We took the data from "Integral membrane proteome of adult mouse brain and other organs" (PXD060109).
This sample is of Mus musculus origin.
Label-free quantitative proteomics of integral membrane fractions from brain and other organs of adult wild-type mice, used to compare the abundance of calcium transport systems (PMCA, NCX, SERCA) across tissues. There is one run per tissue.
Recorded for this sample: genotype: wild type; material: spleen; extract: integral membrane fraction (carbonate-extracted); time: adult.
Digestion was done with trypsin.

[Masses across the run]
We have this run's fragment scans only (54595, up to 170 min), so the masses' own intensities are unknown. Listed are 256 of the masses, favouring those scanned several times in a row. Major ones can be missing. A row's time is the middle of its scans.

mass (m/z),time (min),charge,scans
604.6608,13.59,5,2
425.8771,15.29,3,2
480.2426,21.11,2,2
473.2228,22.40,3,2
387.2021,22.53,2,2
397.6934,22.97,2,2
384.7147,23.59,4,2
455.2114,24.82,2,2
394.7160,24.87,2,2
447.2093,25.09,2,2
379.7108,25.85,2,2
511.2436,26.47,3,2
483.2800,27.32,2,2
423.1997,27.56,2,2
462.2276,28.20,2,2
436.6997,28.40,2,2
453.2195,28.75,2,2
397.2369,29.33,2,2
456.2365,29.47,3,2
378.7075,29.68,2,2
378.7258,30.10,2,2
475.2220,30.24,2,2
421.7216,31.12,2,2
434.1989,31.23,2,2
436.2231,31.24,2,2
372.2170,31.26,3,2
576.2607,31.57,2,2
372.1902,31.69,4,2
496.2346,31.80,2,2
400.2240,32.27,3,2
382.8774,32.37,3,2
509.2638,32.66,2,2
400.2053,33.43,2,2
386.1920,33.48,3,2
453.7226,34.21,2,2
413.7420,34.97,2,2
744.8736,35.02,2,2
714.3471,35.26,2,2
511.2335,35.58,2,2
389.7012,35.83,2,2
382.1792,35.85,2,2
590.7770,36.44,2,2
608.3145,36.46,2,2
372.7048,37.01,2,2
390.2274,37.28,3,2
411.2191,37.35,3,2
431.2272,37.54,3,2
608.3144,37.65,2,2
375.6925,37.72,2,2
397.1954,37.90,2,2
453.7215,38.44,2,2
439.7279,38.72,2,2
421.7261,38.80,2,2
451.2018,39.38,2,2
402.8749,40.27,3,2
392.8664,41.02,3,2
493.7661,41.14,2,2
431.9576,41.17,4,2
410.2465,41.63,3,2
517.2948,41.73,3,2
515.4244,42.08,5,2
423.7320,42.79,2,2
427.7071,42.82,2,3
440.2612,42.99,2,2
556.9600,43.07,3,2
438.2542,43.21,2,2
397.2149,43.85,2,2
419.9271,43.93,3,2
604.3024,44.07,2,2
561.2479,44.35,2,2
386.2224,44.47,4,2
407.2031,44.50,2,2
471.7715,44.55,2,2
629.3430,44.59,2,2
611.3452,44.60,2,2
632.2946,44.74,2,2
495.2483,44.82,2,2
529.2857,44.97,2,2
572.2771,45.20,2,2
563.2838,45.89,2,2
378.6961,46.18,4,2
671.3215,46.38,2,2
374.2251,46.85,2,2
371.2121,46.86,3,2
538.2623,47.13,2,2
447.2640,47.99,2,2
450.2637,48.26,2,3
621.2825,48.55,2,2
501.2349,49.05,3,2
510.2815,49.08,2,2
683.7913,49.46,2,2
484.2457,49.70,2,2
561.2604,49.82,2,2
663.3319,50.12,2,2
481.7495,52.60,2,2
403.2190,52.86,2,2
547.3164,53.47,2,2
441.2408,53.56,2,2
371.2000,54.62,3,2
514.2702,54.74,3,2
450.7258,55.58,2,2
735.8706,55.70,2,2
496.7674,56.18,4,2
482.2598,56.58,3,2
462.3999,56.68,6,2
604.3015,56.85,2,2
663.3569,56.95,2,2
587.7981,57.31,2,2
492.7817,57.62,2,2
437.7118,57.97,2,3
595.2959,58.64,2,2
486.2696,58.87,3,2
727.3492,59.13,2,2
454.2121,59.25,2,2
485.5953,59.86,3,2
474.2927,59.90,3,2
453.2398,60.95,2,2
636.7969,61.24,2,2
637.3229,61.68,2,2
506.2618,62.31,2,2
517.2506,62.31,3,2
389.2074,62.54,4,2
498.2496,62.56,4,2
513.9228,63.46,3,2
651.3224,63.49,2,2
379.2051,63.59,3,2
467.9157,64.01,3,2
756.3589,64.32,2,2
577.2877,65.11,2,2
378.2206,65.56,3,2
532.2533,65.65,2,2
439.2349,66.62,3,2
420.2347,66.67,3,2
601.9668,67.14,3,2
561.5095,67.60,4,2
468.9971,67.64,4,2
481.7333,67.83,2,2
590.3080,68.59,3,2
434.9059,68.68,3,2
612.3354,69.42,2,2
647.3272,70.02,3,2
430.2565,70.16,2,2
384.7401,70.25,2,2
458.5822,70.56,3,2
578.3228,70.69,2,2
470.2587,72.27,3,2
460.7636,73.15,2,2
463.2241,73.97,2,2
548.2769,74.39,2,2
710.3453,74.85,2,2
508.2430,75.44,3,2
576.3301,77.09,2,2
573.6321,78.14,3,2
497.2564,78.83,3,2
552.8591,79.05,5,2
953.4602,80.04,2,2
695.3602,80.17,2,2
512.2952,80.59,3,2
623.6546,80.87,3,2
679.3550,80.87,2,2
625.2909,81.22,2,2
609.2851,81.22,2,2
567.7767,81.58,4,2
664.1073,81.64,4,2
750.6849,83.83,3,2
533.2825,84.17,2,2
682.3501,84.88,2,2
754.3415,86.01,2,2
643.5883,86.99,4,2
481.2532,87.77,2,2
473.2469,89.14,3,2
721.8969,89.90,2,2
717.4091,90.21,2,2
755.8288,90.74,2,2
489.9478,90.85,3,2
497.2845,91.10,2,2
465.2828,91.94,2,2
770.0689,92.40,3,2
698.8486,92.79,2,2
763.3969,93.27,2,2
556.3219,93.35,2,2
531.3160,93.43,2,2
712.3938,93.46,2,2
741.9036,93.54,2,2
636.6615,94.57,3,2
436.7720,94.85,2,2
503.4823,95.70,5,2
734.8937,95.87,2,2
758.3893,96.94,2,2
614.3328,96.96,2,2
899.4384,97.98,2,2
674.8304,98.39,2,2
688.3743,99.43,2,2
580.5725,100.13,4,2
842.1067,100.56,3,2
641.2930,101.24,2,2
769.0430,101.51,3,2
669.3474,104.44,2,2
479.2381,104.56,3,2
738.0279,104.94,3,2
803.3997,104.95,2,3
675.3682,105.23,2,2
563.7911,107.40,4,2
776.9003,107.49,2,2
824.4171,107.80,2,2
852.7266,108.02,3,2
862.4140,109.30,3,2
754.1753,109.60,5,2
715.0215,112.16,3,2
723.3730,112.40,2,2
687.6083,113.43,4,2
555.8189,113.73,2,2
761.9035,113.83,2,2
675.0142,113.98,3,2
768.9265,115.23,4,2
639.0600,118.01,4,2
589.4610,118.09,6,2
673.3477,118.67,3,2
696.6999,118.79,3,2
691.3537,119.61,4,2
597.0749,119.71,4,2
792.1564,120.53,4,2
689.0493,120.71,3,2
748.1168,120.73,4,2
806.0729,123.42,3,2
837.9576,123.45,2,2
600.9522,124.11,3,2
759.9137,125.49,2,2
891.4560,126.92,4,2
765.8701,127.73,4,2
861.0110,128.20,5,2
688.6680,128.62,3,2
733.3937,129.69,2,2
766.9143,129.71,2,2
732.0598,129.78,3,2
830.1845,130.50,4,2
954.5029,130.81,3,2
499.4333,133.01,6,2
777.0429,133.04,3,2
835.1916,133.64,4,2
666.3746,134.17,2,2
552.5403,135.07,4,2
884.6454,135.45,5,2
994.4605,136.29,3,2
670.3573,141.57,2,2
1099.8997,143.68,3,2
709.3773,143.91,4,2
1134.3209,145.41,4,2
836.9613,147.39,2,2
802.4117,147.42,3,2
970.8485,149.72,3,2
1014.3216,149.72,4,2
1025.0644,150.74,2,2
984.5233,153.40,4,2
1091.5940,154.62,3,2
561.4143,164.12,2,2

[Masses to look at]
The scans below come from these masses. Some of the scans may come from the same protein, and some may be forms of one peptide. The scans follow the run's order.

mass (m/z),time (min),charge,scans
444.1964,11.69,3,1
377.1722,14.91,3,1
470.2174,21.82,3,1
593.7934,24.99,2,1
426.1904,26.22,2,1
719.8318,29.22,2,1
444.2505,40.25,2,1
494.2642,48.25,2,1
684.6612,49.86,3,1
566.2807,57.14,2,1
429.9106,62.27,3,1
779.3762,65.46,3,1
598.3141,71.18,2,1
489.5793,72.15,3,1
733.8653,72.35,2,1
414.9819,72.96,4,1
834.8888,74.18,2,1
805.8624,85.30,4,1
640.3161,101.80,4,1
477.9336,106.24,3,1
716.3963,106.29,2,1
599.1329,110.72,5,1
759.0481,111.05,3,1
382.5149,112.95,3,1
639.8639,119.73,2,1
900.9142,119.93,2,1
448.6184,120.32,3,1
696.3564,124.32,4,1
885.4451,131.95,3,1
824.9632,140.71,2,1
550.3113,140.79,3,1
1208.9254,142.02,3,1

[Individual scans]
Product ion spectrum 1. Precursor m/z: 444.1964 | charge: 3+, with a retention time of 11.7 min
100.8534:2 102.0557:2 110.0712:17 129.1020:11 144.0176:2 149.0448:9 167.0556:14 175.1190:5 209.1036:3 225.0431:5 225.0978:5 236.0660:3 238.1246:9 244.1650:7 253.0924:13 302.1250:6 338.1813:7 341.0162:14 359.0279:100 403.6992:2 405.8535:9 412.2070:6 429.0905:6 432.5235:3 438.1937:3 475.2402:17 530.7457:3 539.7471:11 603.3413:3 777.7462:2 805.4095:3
Peaks accounted for: none made
Proposed peptides: unknown

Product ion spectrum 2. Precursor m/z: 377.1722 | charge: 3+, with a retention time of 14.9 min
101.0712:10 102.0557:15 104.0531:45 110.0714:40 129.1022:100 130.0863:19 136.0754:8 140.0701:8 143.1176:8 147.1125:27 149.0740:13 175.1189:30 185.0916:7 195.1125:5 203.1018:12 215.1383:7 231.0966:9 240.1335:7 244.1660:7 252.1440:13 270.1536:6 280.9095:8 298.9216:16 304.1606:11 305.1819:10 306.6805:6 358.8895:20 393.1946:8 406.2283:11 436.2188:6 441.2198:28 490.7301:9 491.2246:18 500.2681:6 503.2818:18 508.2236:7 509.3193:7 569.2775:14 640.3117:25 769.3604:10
Peaks accounted for: 101.0712 (imm(Q)), 102.0557 (imm(E)), 104.0531 (imm(M)), 110.0714 (imm(H)), 175.1189 (y1), 304.1606 (y2), 441.2198 (y3), 490.7301 (y8-H2O(2+)), 491.2246 (y8-NH3(2+)), 569.2775 (y4), 640.3117 (y5), 769.3604 (y6)
Proposed peptides:
  MQTEAQHER (0.90)

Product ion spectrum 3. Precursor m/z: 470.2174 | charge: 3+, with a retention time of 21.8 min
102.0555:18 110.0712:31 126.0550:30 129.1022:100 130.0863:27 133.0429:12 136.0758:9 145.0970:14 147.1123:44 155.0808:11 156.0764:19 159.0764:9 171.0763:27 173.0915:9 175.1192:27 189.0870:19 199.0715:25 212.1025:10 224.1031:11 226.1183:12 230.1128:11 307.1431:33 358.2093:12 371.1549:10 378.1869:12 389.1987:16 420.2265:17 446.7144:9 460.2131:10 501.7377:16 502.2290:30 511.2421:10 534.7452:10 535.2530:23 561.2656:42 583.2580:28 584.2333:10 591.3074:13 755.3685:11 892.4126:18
Peaks accounted for: 102.0555 (a1), 129.1022 (y1-H2O), 130.0863 (y1-NH3), 133.0429 (imm(C(cam))), 145.0970 (internal-AT-CO), 147.1123 (y1), 155.0808 (internal-AT-H2O), 159.0764 (internal-SA), 173.0915 (internal-AT), 189.0870 (a2), 199.0715 (b2-H2O), 212.1025 (internal-TQ-H2O), 230.1128 (internal-TQ), 307.1431 (y2), 371.1549 (b4-H2O), 389.1987 (y6(2+)), 420.2265 (y3), 446.7144 (y7(2+)), 501.7377 (y8-H2O(2+)), 502.2290 (y8-NH3(2+)), 535.2530 (y4), 561.2656 (y9(2+)), 892.4126 (y7)
Proposed peptides:
  ESATQDNKDIC(cam)K (0.99)

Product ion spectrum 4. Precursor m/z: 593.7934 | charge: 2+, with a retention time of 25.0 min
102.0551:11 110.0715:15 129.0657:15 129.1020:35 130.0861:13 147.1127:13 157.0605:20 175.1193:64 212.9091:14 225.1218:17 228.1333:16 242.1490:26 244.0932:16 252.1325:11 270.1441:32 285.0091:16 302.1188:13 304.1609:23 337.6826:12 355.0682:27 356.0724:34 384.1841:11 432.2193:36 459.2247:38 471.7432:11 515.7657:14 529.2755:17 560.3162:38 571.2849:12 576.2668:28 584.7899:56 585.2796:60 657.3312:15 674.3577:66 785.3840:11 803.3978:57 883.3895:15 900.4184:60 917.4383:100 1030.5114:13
Peaks accounted for: 102.0551 (imm(E)), 129.0657 (a1), 157.0605 (b1), 175.1193 (y1), 228.1333 (internal-LN), 242.1490 (a2), 244.0932 (internal-NE), 252.1325 (b2-H2O), 270.1441 (b2), 304.1609 (y2), 337.6826 (y5(2+)), 384.1841 (b3), 432.2193 (y3), 459.2247 (y7(2+)), 515.7657 (y8(2+)), 560.3162 (y4), 584.7899 (precursor-H2O(2+)), 585.2796 (precursor-NH3(2+)), 657.3312 (y5-NH3), 674.3577 (y5), 785.3840 (y6-H2O), 803.3978 (y6), 900.4184 (y7-NH3), 917.4383 (y7)
Proposed peptides:
  (fo)-QLNENKQER (0.90)

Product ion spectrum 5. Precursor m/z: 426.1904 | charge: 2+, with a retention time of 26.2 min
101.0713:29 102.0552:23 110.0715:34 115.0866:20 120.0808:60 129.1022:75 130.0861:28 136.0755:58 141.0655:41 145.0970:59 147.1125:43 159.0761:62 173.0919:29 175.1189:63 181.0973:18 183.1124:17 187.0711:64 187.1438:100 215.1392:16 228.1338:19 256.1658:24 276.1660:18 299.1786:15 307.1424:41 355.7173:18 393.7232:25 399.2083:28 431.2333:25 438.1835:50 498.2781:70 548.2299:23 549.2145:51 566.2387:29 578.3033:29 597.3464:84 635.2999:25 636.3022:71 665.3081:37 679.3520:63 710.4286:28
Peaks accounted for: 101.0713 (imm(Q)), 102.0552 (imm(E)), 129.1022 (y1-H2O), 130.0861 (y1-NH3), 147.1125 (y1), 159.0761 (a2), 187.0711 (b2), 307.1424 (y2), 438.1835 (y3), 548.2299 (y4-H2O), 549.2145 (y4-NH3), 566.2387 (y4), 665.3081 (y5)
Proposed peptides:
  GEVQMC(cam)K (0.99)
Apparently also in the isolation window: AAIVVHSR/2 at m/z 426.76, with 175.1189 (y1), 256.1658 (b3), 399.2083 (y3), 498.2781 (y4), 597.3464 (y5), 710.4286 (y6)

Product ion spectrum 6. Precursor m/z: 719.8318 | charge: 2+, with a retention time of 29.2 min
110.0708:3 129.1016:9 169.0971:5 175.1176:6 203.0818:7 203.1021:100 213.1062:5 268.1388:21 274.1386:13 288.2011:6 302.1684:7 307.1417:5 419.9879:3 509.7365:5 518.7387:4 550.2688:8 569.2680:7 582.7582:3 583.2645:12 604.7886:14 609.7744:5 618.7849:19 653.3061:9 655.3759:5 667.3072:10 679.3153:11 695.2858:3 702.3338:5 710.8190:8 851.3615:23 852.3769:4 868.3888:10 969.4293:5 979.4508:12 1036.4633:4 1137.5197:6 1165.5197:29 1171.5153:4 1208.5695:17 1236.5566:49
Peaks accounted for: 169.0971 (internal-AP), 203.1021 (y2), 268.1388 (b2), 274.1386 (y3), 509.7365 (b10-H2O(2+)), 518.7387 (b10(2+)), 550.2688 (b5), 583.2645 (b11(2+)), 609.7744 (b12-H2O(2+)), 618.7849 (b12(2+)), 667.3072 (b13(2+)), 679.3153 (b6), 710.8190 (precursor-H2O(2+)), 851.3615 (b8), 979.4508 (b9), 1036.4633 (b10), 1137.5197 (a11), 1165.5197 (b11), 1171.5153 (y12), 1236.5566 (b12)
Proposed peptides:
  (pyro)-QRPGQEGDKGEAPS (0.99)

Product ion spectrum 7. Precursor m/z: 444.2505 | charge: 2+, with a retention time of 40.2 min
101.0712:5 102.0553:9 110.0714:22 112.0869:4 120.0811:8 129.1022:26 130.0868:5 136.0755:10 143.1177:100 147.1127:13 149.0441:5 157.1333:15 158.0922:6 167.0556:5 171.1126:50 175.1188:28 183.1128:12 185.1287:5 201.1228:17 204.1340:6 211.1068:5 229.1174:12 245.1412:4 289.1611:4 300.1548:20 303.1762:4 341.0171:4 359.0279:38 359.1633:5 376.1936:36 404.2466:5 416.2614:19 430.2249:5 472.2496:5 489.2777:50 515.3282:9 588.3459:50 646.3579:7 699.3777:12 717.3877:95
Peaks accounted for: 102.0553 (imm(E)), 112.0869 (imm(R-NH3)), 143.1177 (a2), 158.0922 (y1-NH3), 171.1126 (b2), 175.1188 (y1), 183.1128 (internal-IS-H2O), 201.1228 (internal-IS), 211.1068 (internal-VE-H2O), 229.1174 (internal-VE), 245.1412 (y4(2+)), 289.1611 (y2), 300.1548 (b3), 359.1633 (y3-NH3), 376.1936 (y3), 472.2496 (y4-NH3), 489.2777 (y4), 588.3459 (y5), 699.3777 (y6-H2O), 717.3877 (y6)
Proposed peptides:
  AVEVISNR (0.99)

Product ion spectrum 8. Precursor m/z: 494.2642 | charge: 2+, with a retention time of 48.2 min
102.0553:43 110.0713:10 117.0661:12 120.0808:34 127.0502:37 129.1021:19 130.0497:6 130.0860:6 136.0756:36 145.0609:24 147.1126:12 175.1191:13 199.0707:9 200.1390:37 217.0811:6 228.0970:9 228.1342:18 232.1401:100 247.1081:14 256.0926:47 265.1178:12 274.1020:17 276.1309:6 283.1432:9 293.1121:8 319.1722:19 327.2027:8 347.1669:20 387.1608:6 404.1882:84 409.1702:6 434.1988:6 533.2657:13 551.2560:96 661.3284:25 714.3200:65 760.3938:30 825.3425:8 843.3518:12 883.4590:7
Peaks accounted for: 175.1191 (y1), 200.1390 (a2), 228.1342 (b2), 319.1722 (y3), 327.2027 (b3), 434.1988 (y4), 533.2657 (y5), 661.3284 (y6), 760.3938 (y7)
Proposed peptides:
  NLVQVDGSR (0.99)

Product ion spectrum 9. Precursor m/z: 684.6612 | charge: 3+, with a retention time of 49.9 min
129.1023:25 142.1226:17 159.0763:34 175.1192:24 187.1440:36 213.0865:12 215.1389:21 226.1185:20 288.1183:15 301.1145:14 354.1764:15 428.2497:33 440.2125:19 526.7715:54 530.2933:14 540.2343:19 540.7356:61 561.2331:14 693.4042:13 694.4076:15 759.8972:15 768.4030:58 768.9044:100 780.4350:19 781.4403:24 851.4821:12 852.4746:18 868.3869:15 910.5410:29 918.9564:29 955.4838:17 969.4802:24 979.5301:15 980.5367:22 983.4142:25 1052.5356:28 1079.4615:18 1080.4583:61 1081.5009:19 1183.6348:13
Peaks accounted for: 129.1023 (y1-H2O), 428.2497 (y4), 440.2125 (internal-PVQD), 526.7715 (y10(2+)), 561.2331 (b5), 868.3869 (b8-NH3), 955.4838 (y9), 983.4142 (b9-NH3), 1052.5356 (y10), 1080.4583 (b10-NH3)
Proposed peptides:
  IASC(cam)EPVQDPPNSQTPPSK (0.60)

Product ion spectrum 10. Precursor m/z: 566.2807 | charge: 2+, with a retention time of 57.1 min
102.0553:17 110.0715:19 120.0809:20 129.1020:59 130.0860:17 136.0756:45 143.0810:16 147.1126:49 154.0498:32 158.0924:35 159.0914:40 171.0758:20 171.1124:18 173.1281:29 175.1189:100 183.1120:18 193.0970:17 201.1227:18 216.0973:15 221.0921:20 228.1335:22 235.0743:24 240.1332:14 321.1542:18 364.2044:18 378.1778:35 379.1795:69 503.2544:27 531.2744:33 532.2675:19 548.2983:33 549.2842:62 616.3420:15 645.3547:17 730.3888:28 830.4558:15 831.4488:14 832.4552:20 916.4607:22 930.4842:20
Peaks accounted for: 129.1020 (y1-H2O), 130.0860 (y1-NH3), 147.1126 (y1), 159.0914 (imm(W)), 201.1227 (y2-NH3), 216.0973 (b2), 503.2544 (y5), 616.3420 (y6), 730.3888 (y7), 916.4607 (y8)
Proposed peptides:
  NTWNLGNNAK (0.99)

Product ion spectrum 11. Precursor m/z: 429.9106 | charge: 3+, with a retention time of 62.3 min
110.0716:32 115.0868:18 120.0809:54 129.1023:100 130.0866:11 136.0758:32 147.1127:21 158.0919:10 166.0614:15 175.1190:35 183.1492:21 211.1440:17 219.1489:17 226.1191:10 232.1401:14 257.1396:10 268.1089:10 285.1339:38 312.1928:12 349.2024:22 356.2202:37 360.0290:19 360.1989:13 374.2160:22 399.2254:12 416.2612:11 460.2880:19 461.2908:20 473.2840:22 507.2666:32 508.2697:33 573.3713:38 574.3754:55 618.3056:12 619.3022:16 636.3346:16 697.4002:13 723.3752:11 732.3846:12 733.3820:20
Peaks accounted for: 136.0758 (imm(Y)), 158.0919 (y1-NH3), 175.1190 (y1), 374.2160 (y3), 399.2254 (b7-H2O(2+)), 473.2840 (y4), 507.2666 (y9-NH3(2+)), 636.3346 (y5), 723.3752 (y6)
Proposed peptides:
  TRPPLSYVAQR (0.99)

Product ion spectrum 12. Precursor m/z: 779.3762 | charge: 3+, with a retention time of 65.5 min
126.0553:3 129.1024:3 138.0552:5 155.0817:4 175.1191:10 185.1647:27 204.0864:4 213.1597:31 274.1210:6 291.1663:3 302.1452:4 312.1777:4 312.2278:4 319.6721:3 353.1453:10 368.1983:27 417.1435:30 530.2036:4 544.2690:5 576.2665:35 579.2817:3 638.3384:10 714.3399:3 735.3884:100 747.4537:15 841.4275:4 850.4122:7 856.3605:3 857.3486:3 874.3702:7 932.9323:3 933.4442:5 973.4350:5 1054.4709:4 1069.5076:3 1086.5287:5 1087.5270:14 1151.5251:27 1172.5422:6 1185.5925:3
Peaks accounted for: 155.0817 (internal-GP), 175.1191 (y1), 185.1647 (a2), 213.1597 (b2), 312.1777 (y2), 312.2278 (b3), 319.6721 (y6(2+)), 368.1983 (y7(2+)), 417.1435 (internal-PGM(ox)D), 544.2690 (y11-CH4SO(2+)), 576.2665 (y11(2+)), 638.3384 (y6), 735.3884 (y7), 841.4275 (b8), 850.4122 (y8), 932.9323 (y19(2+)), 1054.4709 (y10), 1069.5076 (b11-NH3), 1086.5287 (b11), 1087.5270 (y11-CH4SO), 1151.5251 (y11), 1185.5925 (b12)
Proposed peptides:
  LVVC(cam)GPSQSTGVPGM(ox)DPPSAAHR (0.99)

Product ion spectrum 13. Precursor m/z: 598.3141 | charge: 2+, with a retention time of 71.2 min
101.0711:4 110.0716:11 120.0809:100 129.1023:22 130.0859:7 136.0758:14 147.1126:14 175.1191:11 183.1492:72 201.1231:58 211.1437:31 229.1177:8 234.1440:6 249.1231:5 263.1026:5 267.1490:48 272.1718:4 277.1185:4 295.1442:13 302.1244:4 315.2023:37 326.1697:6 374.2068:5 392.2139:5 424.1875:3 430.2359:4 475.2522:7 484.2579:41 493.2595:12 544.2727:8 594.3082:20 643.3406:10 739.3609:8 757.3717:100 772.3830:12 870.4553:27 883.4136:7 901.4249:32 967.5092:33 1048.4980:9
Peaks accounted for: 129.1023 (y1-H2O), 130.0859 (y1-NH3), 136.0758 (imm(Y)), 147.1126 (y1), 183.1492 (internal-LP-CO), 201.1231 (a2), 211.1437 (internal-LP), 229.1177 (b2), 234.1440 (y2), 326.1697 (b3), 374.2068 (y4-H2O), 392.2139 (y4), 475.2522 (y5-H2O), 484.2579 (y9(2+)), 493.2595 (y5), 594.3082 (y6), 739.3609 (y7-H2O), 757.3717 (y7), 870.4553 (y8), 967.5092 (y9)
Proposed peptides:
  DLPIYTTSASK (0.99)

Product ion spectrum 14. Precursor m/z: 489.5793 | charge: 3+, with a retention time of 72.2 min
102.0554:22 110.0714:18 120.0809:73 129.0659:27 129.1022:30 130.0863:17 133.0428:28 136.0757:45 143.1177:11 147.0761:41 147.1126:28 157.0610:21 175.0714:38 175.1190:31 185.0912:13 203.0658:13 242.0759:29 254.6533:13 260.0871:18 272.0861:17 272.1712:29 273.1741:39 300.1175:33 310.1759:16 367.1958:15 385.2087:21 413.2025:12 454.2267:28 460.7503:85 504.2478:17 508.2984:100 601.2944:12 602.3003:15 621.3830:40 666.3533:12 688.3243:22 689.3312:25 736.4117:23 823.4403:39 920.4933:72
Peaks accounted for: 110.0714 (imm(H)), 147.0761 (a2), 157.0610 (b2-H2O), 175.0714 (b2), 175.1190 (y1), 185.0912 (internal-PS), 203.0658 (internal-SD), 242.0759 (internal-DSG-H2O), 254.6533 (y4(2+)), 260.0871 (internal-DSG), 272.0861 (b3-H2O), 300.1175 (internal-PSD), 413.2025 (internal-LPSD), 460.7503 (y8(2+)), 508.2984 (y4), 621.3830 (y5), 736.4117 (y6), 823.4403 (y7), 920.4933 (y8)
Proposed peptides:
  SSDSGLPSDIPHVR (0.99)
Apparently also in the isolation window: M(ox)KVELC(cam)SFSGYK/3 at m/z 488.90, with 147.1126 (y1), 310.1759 (y2), 367.1958 (y3), 454.2267 (y4), 504.2478 (b4), 601.2944 (y5)

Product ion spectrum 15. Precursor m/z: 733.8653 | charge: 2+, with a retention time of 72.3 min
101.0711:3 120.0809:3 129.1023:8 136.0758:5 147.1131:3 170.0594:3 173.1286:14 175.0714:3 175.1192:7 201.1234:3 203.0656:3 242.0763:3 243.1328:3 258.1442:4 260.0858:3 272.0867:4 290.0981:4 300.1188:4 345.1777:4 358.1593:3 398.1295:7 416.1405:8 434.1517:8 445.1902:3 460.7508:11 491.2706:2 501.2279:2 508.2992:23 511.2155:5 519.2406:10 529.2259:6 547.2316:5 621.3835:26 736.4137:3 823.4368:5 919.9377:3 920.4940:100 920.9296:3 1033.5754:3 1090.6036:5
Same neutral mass as scan 14, at another charge and at about the same time. The peaks in common include scan 14's b2, y1, y4, y5, y6, y7, y8 and y8(2+).
Peaks accounted for: 175.0714 (b2), 175.1192 (y1), 203.0656 (internal-SD), 242.0763 (internal-DSG-H2O), 258.1442 (internal-SGL), 260.0858 (internal-DSG), 272.0867 (b3-H2O), 290.0981 (b3), 300.1188 (internal-PSD), 416.1405 (b5-H2O), 434.1517 (b5), 460.7508 (y8(2+)), 491.2706 (y4-NH3), 508.2992 (y4), 519.2406 (a6), 529.2259 (b6-H2O), 547.2316 (b6), 621.3835 (y5), 736.4137 (y6), 823.4368 (y7), 920.4940 (y8), 1033.5754 (y9), 1090.6036 (y10)
Proposed peptides:
  SSDSGLPSDIPHVR (0.99)

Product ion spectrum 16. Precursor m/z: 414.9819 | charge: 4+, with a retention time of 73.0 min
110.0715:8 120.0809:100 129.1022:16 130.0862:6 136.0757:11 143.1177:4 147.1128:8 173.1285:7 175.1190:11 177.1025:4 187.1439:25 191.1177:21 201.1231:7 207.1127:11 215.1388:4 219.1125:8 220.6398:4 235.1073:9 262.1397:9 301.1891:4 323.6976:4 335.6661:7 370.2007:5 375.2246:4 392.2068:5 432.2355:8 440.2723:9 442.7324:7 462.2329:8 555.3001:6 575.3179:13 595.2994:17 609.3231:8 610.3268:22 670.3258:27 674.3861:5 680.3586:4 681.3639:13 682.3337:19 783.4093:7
Peaks accounted for: none made
Proposed peptides: unknown

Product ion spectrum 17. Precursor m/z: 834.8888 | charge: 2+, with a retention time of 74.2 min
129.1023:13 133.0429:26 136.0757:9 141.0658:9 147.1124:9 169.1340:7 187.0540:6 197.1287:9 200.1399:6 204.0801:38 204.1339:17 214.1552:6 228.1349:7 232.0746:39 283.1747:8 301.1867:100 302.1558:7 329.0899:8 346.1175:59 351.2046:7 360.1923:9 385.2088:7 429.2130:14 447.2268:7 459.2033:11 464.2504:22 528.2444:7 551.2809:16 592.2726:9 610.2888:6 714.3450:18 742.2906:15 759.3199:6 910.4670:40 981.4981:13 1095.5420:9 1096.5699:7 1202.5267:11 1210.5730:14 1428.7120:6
Peaks accounted for: 129.1023 (y1-H2O), 133.0429 (a1), 136.0757 (imm(Y)), 147.1124 (y1), 169.1340 (internal-PV-CO), 197.1287 (internal-PV), 200.1399 (internal-NL-CO), 204.0801 (a2), 204.1339 (y2), 228.1349 (internal-NL), 232.0746 (b2), 283.1747 (y3-H2O), 301.1867 (y3), 329.0899 (b3-NH3), 346.1175 (b3), 360.1923 (internal-PVY), 447.2268 (y4-NH3), 459.2033 (b4), 464.2504 (y4), 551.2809 (y5), 610.2888 (internal-PVYSY), 714.3450 (y6), 910.4670 (y8), 981.4981 (y9), 1095.5420 (y10), 1210.5730 (y11)
Proposed peptides:
  C(cam)ANLDNAPVYSYPGK (0.99)

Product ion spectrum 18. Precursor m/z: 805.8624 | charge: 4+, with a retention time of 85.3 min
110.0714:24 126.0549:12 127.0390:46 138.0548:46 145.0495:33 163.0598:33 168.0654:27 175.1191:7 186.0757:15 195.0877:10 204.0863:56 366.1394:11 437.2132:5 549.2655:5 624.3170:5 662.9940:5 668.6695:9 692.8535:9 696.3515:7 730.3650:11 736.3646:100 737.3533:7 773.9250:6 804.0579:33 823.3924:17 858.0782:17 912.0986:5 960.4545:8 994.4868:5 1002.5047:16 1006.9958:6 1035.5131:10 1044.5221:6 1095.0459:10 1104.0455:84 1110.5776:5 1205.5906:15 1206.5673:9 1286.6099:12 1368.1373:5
Peaks accounted for: 110.0714 (imm(H)), 138.0548 (oxonium HexNAc fragment), 168.0654 (oxonium HexNAc-2H2O), 175.1191 (y1), 186.0757 (oxonium HexNAc-H2O), 195.0877 (b2), 204.0863 (oxonium HexNAc), 366.1394 (oxonium HexHexNAc), 437.2132 (b4), 549.2655 (b10(2+)), 668.6695 (Y0(3+)), 736.3646 (Y1(3+)), 804.0579 (Y2(3+)), 823.3924 (b8), 858.0782 (Y3(3+)), 912.0986 (Y4(3+)), 960.4545 (b9), 1002.5047 (Y0(2+)), 1104.0455 (Y1(2+)), 1205.5906 (Y2(2+)), 1286.6099 (Y3(2+))
Proposed peptides:
  HGLELASDHHGN(HexNAc2Hex5)FSITLR (0.90)

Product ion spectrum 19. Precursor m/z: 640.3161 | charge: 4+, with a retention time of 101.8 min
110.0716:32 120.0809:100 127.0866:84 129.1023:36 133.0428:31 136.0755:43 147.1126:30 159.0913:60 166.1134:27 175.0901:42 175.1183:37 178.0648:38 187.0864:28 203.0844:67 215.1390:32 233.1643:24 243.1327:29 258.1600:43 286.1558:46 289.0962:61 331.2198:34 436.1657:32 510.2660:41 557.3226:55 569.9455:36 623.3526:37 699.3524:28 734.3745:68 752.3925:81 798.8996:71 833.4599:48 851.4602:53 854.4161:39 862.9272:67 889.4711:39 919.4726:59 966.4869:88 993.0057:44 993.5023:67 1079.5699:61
Peaks accounted for: 110.0716 (imm(H)), 120.0809 (imm(F)), 133.0428 (imm(C(cam))), 159.0913 (imm(W)), 166.1134 (y2(2+)), 175.1183 (y1), 258.1600 (a2), 286.1558 (b2), 289.0962 (internal-C(cam)Q), 331.2198 (y2), 436.1657 (internal-C(cam)QF), 557.3226 (y10(2+)), 734.3745 (y13(2+)), 798.8996 (y14(2+)), 854.4161 (y15-NH3(2+)), 862.9272 (y15(2+)), 919.4726 (y16(2+)), 993.0057 (y17(2+)), 993.5023 (y17(2+) 13C)
Proposed peptides:
  VWC(cam)QFLQEGC(cam)HPLVTSAVDRR (0.90)

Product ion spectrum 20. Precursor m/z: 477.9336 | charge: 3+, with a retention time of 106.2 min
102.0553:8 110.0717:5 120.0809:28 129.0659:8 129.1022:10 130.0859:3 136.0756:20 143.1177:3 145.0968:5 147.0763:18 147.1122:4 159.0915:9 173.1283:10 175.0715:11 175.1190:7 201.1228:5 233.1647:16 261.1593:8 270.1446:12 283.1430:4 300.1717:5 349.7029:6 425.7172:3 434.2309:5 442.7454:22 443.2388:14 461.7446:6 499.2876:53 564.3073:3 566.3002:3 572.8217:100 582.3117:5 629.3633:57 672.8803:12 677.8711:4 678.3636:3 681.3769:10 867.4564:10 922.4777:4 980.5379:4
Peaks accounted for: 120.0809 (imm(F)), 147.0763 (a2), 159.0915 (imm(W)), 173.1283 (internal-SL-CO), 175.0715 (b2), 175.1190 (y1), 201.1228 (internal-SL), 233.1647 (internal-LF-CO), 261.1593 (internal-LF), 270.1446 (b3-H2O), 300.1717 (y5(2+)), 349.7029 (y6(2+)), 434.2309 (y7-NH3(2+)), 442.7454 (y7(2+)), 443.2388 (y4), 499.2876 (y8(2+)), 564.3073 (y9-NH3(2+)), 572.8217 (y9(2+)), 582.3117 (y5-NH3), 629.3633 (y10(2+)), 672.8803 (y11(2+)), 681.3769 (y6-NH3), 867.4564 (y7-NH3), 980.5379 (y8-NH3)
Proposed peptides:
  SSLFLWVRPNGR (0.99)

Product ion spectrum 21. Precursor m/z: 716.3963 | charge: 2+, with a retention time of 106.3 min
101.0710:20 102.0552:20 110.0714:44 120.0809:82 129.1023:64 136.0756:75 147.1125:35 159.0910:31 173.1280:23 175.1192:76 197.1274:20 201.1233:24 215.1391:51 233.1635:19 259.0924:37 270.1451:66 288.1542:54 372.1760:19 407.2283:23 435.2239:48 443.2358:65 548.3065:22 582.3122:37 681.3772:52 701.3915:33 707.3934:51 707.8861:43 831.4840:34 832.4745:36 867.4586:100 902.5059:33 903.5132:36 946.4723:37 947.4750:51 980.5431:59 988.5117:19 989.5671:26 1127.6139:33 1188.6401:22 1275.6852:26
Peaks accounted for: 120.0809 (imm(F)), 159.0910 (imm(W)), 173.1280 (internal-SL-CO), 175.1192 (y1), 201.1233 (internal-SL), 270.1451 (b3-H2O), 288.1542 (b3), 407.2283 (a4), 435.2239 (b4), 443.2358 (y4), 548.3065 (b5), 582.3122 (y5-NH3), 681.3772 (y6-NH3), 707.3934 (precursor-H2O(2+)), 707.8861 (precursor-NH3(2+)), 867.4586 (y7-NH3), 980.5431 (y8-NH3), 989.5671 (b8), 1127.6139 (y9-NH3)
Proposed peptides:
  SSLFLWVRPNGR (0.90)

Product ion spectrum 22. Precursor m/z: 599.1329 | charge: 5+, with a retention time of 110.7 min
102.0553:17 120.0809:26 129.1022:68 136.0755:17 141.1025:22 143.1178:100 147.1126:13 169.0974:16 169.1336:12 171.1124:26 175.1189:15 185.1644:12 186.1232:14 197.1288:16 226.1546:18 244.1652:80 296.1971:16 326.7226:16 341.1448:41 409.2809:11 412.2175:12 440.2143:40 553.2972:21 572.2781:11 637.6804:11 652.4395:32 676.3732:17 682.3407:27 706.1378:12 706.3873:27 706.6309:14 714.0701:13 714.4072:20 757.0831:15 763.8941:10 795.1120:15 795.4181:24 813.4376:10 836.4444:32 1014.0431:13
Peaks accounted for: 102.0553 (imm(E)), 129.1022 (y1-H2O), 143.1178 (a2), 147.1126 (y1), 171.1124 (b2), 226.1546 (y2-H2O), 244.1652 (y2), 296.1971 (internal-PVV), 326.7226 (y6(2+)), 341.1448 (internal-PAGD), 409.2809 (internal-PVVI), 440.2143 (internal-PAGDV), 553.2972 (internal-PAGDVL), 652.4395 (y6), 676.3732 (y19(3+)), 714.0701 (y20(3+)), 714.4072 (y20(3+) 13C), 757.0831 (y21(3+)), 836.4444 (y16(2+))
Proposed peptides:
  GLPAGDVLELVQKPHEGPGEMGKPVVIPK (0.90)

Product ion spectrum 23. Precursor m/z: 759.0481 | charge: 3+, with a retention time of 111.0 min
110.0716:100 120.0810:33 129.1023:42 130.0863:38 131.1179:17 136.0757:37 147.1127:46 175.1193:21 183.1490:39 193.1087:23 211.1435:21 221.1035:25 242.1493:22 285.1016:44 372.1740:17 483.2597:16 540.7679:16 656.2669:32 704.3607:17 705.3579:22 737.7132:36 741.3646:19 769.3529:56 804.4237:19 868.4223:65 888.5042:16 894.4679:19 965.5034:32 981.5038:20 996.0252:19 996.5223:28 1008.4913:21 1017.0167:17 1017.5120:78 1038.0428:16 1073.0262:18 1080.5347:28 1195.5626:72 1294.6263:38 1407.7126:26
Peaks accounted for: 110.0716 (imm(H)), 120.0810 (imm(F)), 129.1023 (y1-H2O), 130.0863 (y1-NH3), 147.1127 (y1), 221.1035 (b2-CH4SO), 285.1016 (b2), 372.1740 (internal-IEE), 483.2597 (y8(2+)), 540.7679 (y9(2+)), 656.2669 (b5), 704.3607 (y12(2+)), 705.3579 (b6-CH4SO), 737.7132 (precursor-CH4SO(3+)), 741.3646 (a6), 769.3529 (b6), 804.4237 (b7-CH4SO), 868.4223 (b7), 894.4679 (y7), 965.5034 (y8), 981.5038 (b8), 996.0252 (y17(2+)), 996.5223 (y17(2+) 13C), 1080.5347 (y9), 1195.5626 (y10), 1294.6263 (y11), 1407.7126 (y12)
Proposed peptides:
  HM(ox)IEEIVLVDDASERDFLK (0.99)

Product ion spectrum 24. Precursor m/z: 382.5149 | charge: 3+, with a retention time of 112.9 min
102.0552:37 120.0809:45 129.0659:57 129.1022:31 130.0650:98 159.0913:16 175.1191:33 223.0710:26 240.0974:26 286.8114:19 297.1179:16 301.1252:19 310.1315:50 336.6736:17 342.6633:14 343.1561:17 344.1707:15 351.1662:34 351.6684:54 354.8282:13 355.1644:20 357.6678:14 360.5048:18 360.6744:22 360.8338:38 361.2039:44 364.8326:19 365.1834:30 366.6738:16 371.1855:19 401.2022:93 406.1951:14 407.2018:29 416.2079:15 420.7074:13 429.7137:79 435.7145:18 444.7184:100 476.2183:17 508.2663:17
Peaks accounted for: none made
Proposed peptides: no reliable match

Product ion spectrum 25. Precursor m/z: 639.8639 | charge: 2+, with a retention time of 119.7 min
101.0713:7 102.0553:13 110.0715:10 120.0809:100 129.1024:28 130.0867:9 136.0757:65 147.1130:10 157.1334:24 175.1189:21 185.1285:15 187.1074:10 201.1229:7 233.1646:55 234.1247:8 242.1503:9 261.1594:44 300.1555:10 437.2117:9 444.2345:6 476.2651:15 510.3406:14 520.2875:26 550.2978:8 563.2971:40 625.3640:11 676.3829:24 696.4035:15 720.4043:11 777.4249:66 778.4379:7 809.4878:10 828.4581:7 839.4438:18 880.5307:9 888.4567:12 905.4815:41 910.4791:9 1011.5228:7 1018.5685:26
Peaks accounted for: 101.0713 (imm(Q)), 120.0809 (imm(F)), 175.1189 (y1), 201.1229 (internal-SL), 233.1646 (a2), 242.1503 (internal-LQ), 261.1594 (b2), 520.2875 (y4), 720.4043 (y6), 777.4249 (y7), 888.4567 (y8-NH3), 905.4815 (y8), 1018.5685 (y9)
Proposed peptides:
  LFLQGSLPTFR (0.99)

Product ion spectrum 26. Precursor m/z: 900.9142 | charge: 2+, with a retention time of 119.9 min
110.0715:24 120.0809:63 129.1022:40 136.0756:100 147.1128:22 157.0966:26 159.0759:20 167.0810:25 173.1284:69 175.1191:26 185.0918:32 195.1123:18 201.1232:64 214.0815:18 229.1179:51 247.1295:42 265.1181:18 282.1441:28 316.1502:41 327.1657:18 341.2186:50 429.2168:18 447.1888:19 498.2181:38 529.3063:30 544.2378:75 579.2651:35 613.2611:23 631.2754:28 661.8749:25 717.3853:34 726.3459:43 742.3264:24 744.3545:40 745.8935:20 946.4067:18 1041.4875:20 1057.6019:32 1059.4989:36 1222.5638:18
Peaks accounted for: 120.0809 (imm(F)), 136.0756 (imm(Y)), 157.0966 (internal-SP-CO), 159.0759 (internal-TG), 167.0810 (internal-SP-H2O), 185.0918 (internal-SP), 195.1123 (internal-PP), 201.1232 (a2), 229.1179 (b2), 247.1295 (y2), 265.1181 (internal-YT), 282.1441 (internal-SPP), 316.1502 (b3), 447.1888 (internal-PSFD), 544.2378 (internal-PPSFD), 579.2651 (y6), 631.2754 (internal-PPSFDS), 726.3459 (b7-H2O), 742.3264 (y7), 744.3545 (b7), 946.4067 (b9), 1041.4875 (b10-H2O), 1059.4989 (b10), 1222.5638 (b11)
Proposed peptides:
  LDSPPSFDSIYTGSSLD (0.90)

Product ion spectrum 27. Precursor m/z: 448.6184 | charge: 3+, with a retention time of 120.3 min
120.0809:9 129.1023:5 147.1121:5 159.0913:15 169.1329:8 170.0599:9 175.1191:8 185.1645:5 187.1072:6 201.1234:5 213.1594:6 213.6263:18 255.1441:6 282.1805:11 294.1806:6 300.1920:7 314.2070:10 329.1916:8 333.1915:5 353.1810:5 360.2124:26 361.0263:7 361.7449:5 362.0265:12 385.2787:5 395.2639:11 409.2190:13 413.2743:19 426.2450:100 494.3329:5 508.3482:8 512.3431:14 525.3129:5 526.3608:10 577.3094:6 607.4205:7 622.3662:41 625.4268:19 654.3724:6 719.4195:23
Peaks accounted for: 175.1191 (y1), 185.1645 (internal-LV-CO), 187.1072 (b2), 201.1234 (internal-SL), 213.1594 (internal-LV), 213.6263 (y4(2+)), 255.1441 (y2-NH3), 282.1805 (b3-H2O), 294.1806 (internal-PPV), 300.1920 (b3), 314.2070 (internal-SLL), 329.1916 (y3), 360.2124 (y7(2+)), 385.2787 (a4), 395.2639 (b4-H2O), 409.2190 (y4-NH3), 413.2743 (b4), 426.2450 (y4), 494.3329 (b5-H2O), 512.3431 (b5), 525.3129 (y5), 607.4205 (b6-H2O), 622.3662 (y6), 625.4268 (b6), 719.4195 (y7)
Proposed peptides:
  VSLLVLPPVPGPR (0.99)

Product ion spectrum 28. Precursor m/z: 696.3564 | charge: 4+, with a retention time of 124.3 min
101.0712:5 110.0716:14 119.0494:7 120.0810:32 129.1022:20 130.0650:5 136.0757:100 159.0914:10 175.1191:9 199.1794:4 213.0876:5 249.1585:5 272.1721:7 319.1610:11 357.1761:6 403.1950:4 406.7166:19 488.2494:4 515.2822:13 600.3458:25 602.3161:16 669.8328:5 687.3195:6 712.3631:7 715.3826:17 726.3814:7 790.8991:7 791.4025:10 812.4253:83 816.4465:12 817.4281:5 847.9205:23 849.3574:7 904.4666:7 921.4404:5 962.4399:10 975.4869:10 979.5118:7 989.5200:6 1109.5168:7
Peaks accounted for: 101.0712 (imm(Q)), 120.0810 (imm(F)), 136.0757 (imm(Y)), 159.0914 (imm(W)), 175.1191 (y1), 213.0876 (internal-PD), 272.1721 (y2), 357.1761 (internal-LEN), 406.7166 (y7(2+)), 488.2494 (y8(2+)), 600.3458 (y5), 669.8328 (b10(2+)), 715.3826 (y6), 726.3814 (b11(2+)), 790.8991 (b12(2+)), 791.4025 (b12(2+) 13C), 812.4253 (y7), 847.9205 (b13(2+)), 904.4666 (b14(2+)), 975.4869 (y8), 989.5200 (b8)
Proposed peptides:
  KLQC(cam)KPFSWYLENIYPDSQIPR (0.99)

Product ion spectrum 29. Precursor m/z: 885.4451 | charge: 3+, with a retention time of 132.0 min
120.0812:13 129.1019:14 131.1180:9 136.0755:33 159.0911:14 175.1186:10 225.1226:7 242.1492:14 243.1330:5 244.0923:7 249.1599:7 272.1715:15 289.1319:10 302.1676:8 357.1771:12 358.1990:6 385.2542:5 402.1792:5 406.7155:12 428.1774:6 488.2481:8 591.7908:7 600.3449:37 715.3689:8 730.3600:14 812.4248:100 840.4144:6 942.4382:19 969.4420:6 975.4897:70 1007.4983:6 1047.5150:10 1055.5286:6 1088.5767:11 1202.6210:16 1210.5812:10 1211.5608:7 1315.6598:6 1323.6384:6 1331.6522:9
Against scan 28, the neutral mass is about 128.08 Da lighter. Recurring here: that scan's y1, y2, y5, y6, y7, y7(2+), y8 and y8(2+). Moved by the same mass, divided by the ion's charge: that scan's b14(2+) to 840.4144 (b13(2+) here).
Peaks accounted for: 120.0812 (imm(F)), 136.0755 (imm(Y)), 159.0911 (imm(W)), 175.1186 (y1), 225.1226 (b2-NH3), 242.1492 (b2), 243.1330 (internal-LE), 244.0923 (internal-EN), 272.1715 (y2), 289.1319 (internal-C(cam)K), 357.1771 (internal-LEN), 385.2542 (y3), 402.1792 (b3), 406.7155 (y7(2+)), 428.1774 (internal-PDSQ), 488.2481 (y8(2+)), 600.3449 (y5), 715.3689 (y6), 812.4248 (y7), 840.4144 (b13(2+)), 975.4897 (y8), 1047.5150 (b8), 1088.5767 (y9), 1202.6210 (y10), 1210.5812 (b9), 1323.6384 (b10), 1331.6522 (y11)
Proposed peptides:
  LQC(cam)KPFSWYLENIYPDSQIPR (0.90)

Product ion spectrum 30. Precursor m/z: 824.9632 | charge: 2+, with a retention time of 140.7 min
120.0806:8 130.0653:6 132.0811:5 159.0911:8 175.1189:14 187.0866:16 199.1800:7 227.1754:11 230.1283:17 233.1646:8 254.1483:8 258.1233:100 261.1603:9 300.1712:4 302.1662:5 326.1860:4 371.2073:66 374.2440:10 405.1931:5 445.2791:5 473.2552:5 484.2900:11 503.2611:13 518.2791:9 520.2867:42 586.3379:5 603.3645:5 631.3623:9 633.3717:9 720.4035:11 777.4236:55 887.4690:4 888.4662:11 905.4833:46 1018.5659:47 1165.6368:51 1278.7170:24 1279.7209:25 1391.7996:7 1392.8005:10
Compared with scan 25, this peptide measures about 370.20 Da heavier. The peaks in common include scan 25's y1, y4, y6, y7, y8 and y9. Moved by the same mass: that scan's b2 to 631.3623 (b5 here).
Peaks accounted for: 120.0806 (imm(F)), 159.0911 (imm(W)), 175.1189 (y1), 199.1800 (internal-LL-CO), 227.1754 (internal-LL), 230.1283 (a2), 233.1646 (internal-LF-CO), 258.1233 (b2), 261.1603 (internal-LF), 300.1712 (internal-WL), 371.2073 (b3), 374.2440 (internal-LLF), 484.2900 (b4), 503.2611 (y4-NH3), 520.2867 (y4), 603.3645 (a5), 631.3623 (b5), 633.3717 (y5), 720.4035 (y6), 777.4236 (y7), 887.4690 (y8-H2O), 905.4833 (y8), 1018.5659 (y9), 1165.6368 (y10), 1278.7170 (y11), 1279.7209 (y11 13C), 1391.7996 (y12), 1392.8005 (y12 13C)
Proposed peptides:
  AWLLFLQGSLPTFR (0.99)

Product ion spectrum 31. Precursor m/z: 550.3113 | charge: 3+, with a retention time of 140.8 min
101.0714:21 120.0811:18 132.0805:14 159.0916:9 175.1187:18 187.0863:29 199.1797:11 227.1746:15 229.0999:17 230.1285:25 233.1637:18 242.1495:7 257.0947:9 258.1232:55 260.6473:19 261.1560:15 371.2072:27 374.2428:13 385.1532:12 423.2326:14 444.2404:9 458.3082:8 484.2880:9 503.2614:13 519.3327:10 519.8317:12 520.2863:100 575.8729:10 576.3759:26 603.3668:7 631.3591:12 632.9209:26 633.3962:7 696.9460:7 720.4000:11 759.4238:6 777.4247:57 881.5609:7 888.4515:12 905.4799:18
The same neutral mass as scan 30, in a different charge state and at about the same time. Shared peaks include scan 30's b3, b4, b5, y1, y4, y6, y7 and y8.
Peaks accounted for: 101.0714 (imm(Q)), 120.0811 (imm(F)), 159.0916 (imm(W)), 175.1187 (y1), 199.1797 (internal-LL-CO), 227.1746 (internal-LL), 230.1285 (a2), 242.1495 (internal-LQ), 258.1232 (b2), 260.6473 (y4(2+)), 371.2072 (b3), 374.2428 (internal-LLF), 423.2326 (y3), 444.2404 (y8-H2O(2+)), 484.2880 (b4), 503.2614 (y4-NH3), 520.2863 (y4), 603.3668 (a5), 631.3591 (b5), 720.4000 (y6), 777.4247 (y7), 888.4515 (y8-NH3), 905.4799 (y8)
Proposed peptides:
  AWLLFLQGSLPTFR (0.99)

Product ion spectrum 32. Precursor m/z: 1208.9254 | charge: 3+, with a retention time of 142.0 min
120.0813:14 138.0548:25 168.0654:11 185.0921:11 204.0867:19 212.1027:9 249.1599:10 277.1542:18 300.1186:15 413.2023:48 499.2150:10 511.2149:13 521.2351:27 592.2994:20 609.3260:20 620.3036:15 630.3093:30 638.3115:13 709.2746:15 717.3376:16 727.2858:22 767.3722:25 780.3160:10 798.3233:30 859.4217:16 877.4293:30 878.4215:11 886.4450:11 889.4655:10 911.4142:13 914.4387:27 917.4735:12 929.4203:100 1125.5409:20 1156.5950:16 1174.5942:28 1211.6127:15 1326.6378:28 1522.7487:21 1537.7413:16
Peaks accounted for: 120.0813 (imm(F)), 185.0921 (internal-PS), 212.1027 (internal-PN), 249.1599 (a2), 277.1542 (b2), 300.1186 (internal-SDP), 413.2023 (internal-LSDP), 499.2150 (internal-PNSEA), 511.2149 (internal-PDSPN), 521.2351 (internal-PPGPGD), 592.2994 (b5), 609.3260 (internal-PSLDPV), 630.3093 (y6), 717.3376 (y7), 859.4217 (b8-H2O), 877.4293 (b8), 911.4142 (y9-H2O), 929.4203 (y9), 1125.5409 (y11), 1156.5950 (b11-H2O), 1174.5942 (b11), 1537.7413 (y15)
Proposed peptides:
  YLLSDPSTPLSPPGPGDVFFPSLDPVPDSPNSEAI (0.90)

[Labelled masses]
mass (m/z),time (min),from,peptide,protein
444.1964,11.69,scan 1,unknown,-
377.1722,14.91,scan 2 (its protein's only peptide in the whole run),MQTEAQHER,Taok3 (rests on one peptide)
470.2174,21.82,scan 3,ESATQDNKDIC(cam)K,Ranbp2
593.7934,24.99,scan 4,(fo)-QLNENKQER,U2af2
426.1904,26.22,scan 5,GEVQMC(cam)K,Vsir
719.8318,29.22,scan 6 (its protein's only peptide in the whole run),(pyro)-QRPGQEGDKGEAPS,Cox10 (rests on one peptide)
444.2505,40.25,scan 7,AVEVISNR,Rsl1d1
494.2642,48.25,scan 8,NLVQVDGSR,Cd3g
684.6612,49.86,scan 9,IASC(cam)EPVQDPPNSQTPPSK (uncertain),"Treml1, if the peptide is right"
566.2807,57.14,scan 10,NTWNLGNNAK,Cd3g
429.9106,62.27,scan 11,TRPPLSYVAQR,Vsir
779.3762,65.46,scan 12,LVVC(cam)GPSQSTGVPGM(ox)DPPSAAHR,Treml1
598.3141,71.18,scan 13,DLPIYTTSASK,Zdhhc20
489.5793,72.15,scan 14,SSDSGLPSDIPHVR,Treml1
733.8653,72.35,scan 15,SSDSGLPSDIPHVR,Treml1
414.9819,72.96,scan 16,unknown,-
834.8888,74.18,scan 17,C(cam)ANLDNAPVYSYPGK,Gp1ba
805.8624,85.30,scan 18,HGLELASDHHGN(HexNAc2Hex5)FSITLR,Vsir
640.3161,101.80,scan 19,VWC(cam)QFLQEGC(cam)HPLVTSAVDRR,Treml1
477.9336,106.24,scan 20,SSLFLWVRPNGR,Gp1ba
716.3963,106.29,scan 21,SSLFLWVRPNGR,Gp1ba
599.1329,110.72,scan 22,GLPAGDVLELVQKPHEGPGEMGKPVVIPK,Galnt1
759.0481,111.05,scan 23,HM(ox)IEEIVLVDDASERDFLK,Galnt1
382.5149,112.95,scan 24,unknown,-
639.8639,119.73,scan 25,LFLQGSLPTFR,Gp1ba
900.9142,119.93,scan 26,LDSPPSFDSIYTGSSLD,Treml1
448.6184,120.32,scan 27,VSLLVLPPVPGPR,Treml1
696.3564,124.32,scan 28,KLQC(cam)KPFSWYLENIYPDSQIPR,Galnt1
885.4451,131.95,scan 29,LQC(cam)KPFSWYLENIYPDSQIPR,Galnt1
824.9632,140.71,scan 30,AWLLFLQGSLPTFR,Gp1ba
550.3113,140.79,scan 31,AWLLFLQGSLPTFR,Gp1ba
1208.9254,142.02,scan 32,YLLSDPSTPLSPPGPGDVFFPSLDPVPDSPNSEAI,Vsir

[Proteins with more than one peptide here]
- Scans 5, 11, 18 and 32: 4 peptides of V-type immunoglobulin domain-containing suppressor of T-cell activation (Vsir, Q9D659). These scans cover residues 78-84, 116-133, 256-266 and 274-308 of its 308 residues.
- Scans 8 and 10: 2 peptides of T-cell surface glycoprotein CD3 gamma chain (Cd3g, P11942). These scans cover residues 29-37 and 70-79 of its 182 residues.
- Scans 12, 14, 15, 19, 26 and 27: 5 peptides of Trem-like transcript 1 protein (Treml1, Q8K558). These scans cover residues 51-71, 119-131 and 205-258 of its 317 residues. Scan 9 may belong here too.
- Scans 17, 20, 21, 25, 30 and 31: 4 peptides of Platelet glycoprotein Ib alpha chain (Gp1ba, O35930). These scans cover residues 264-278 and 675-700 of its 734 residues.
- Scans 22, 23, 28 and 29: 4 peptides of Polypeptide N-acetylgalactosaminyltransferase 1 (Galnt1, O08912). These scans cover residues 41-69, 146-164 and 405-426 of its 559 residues.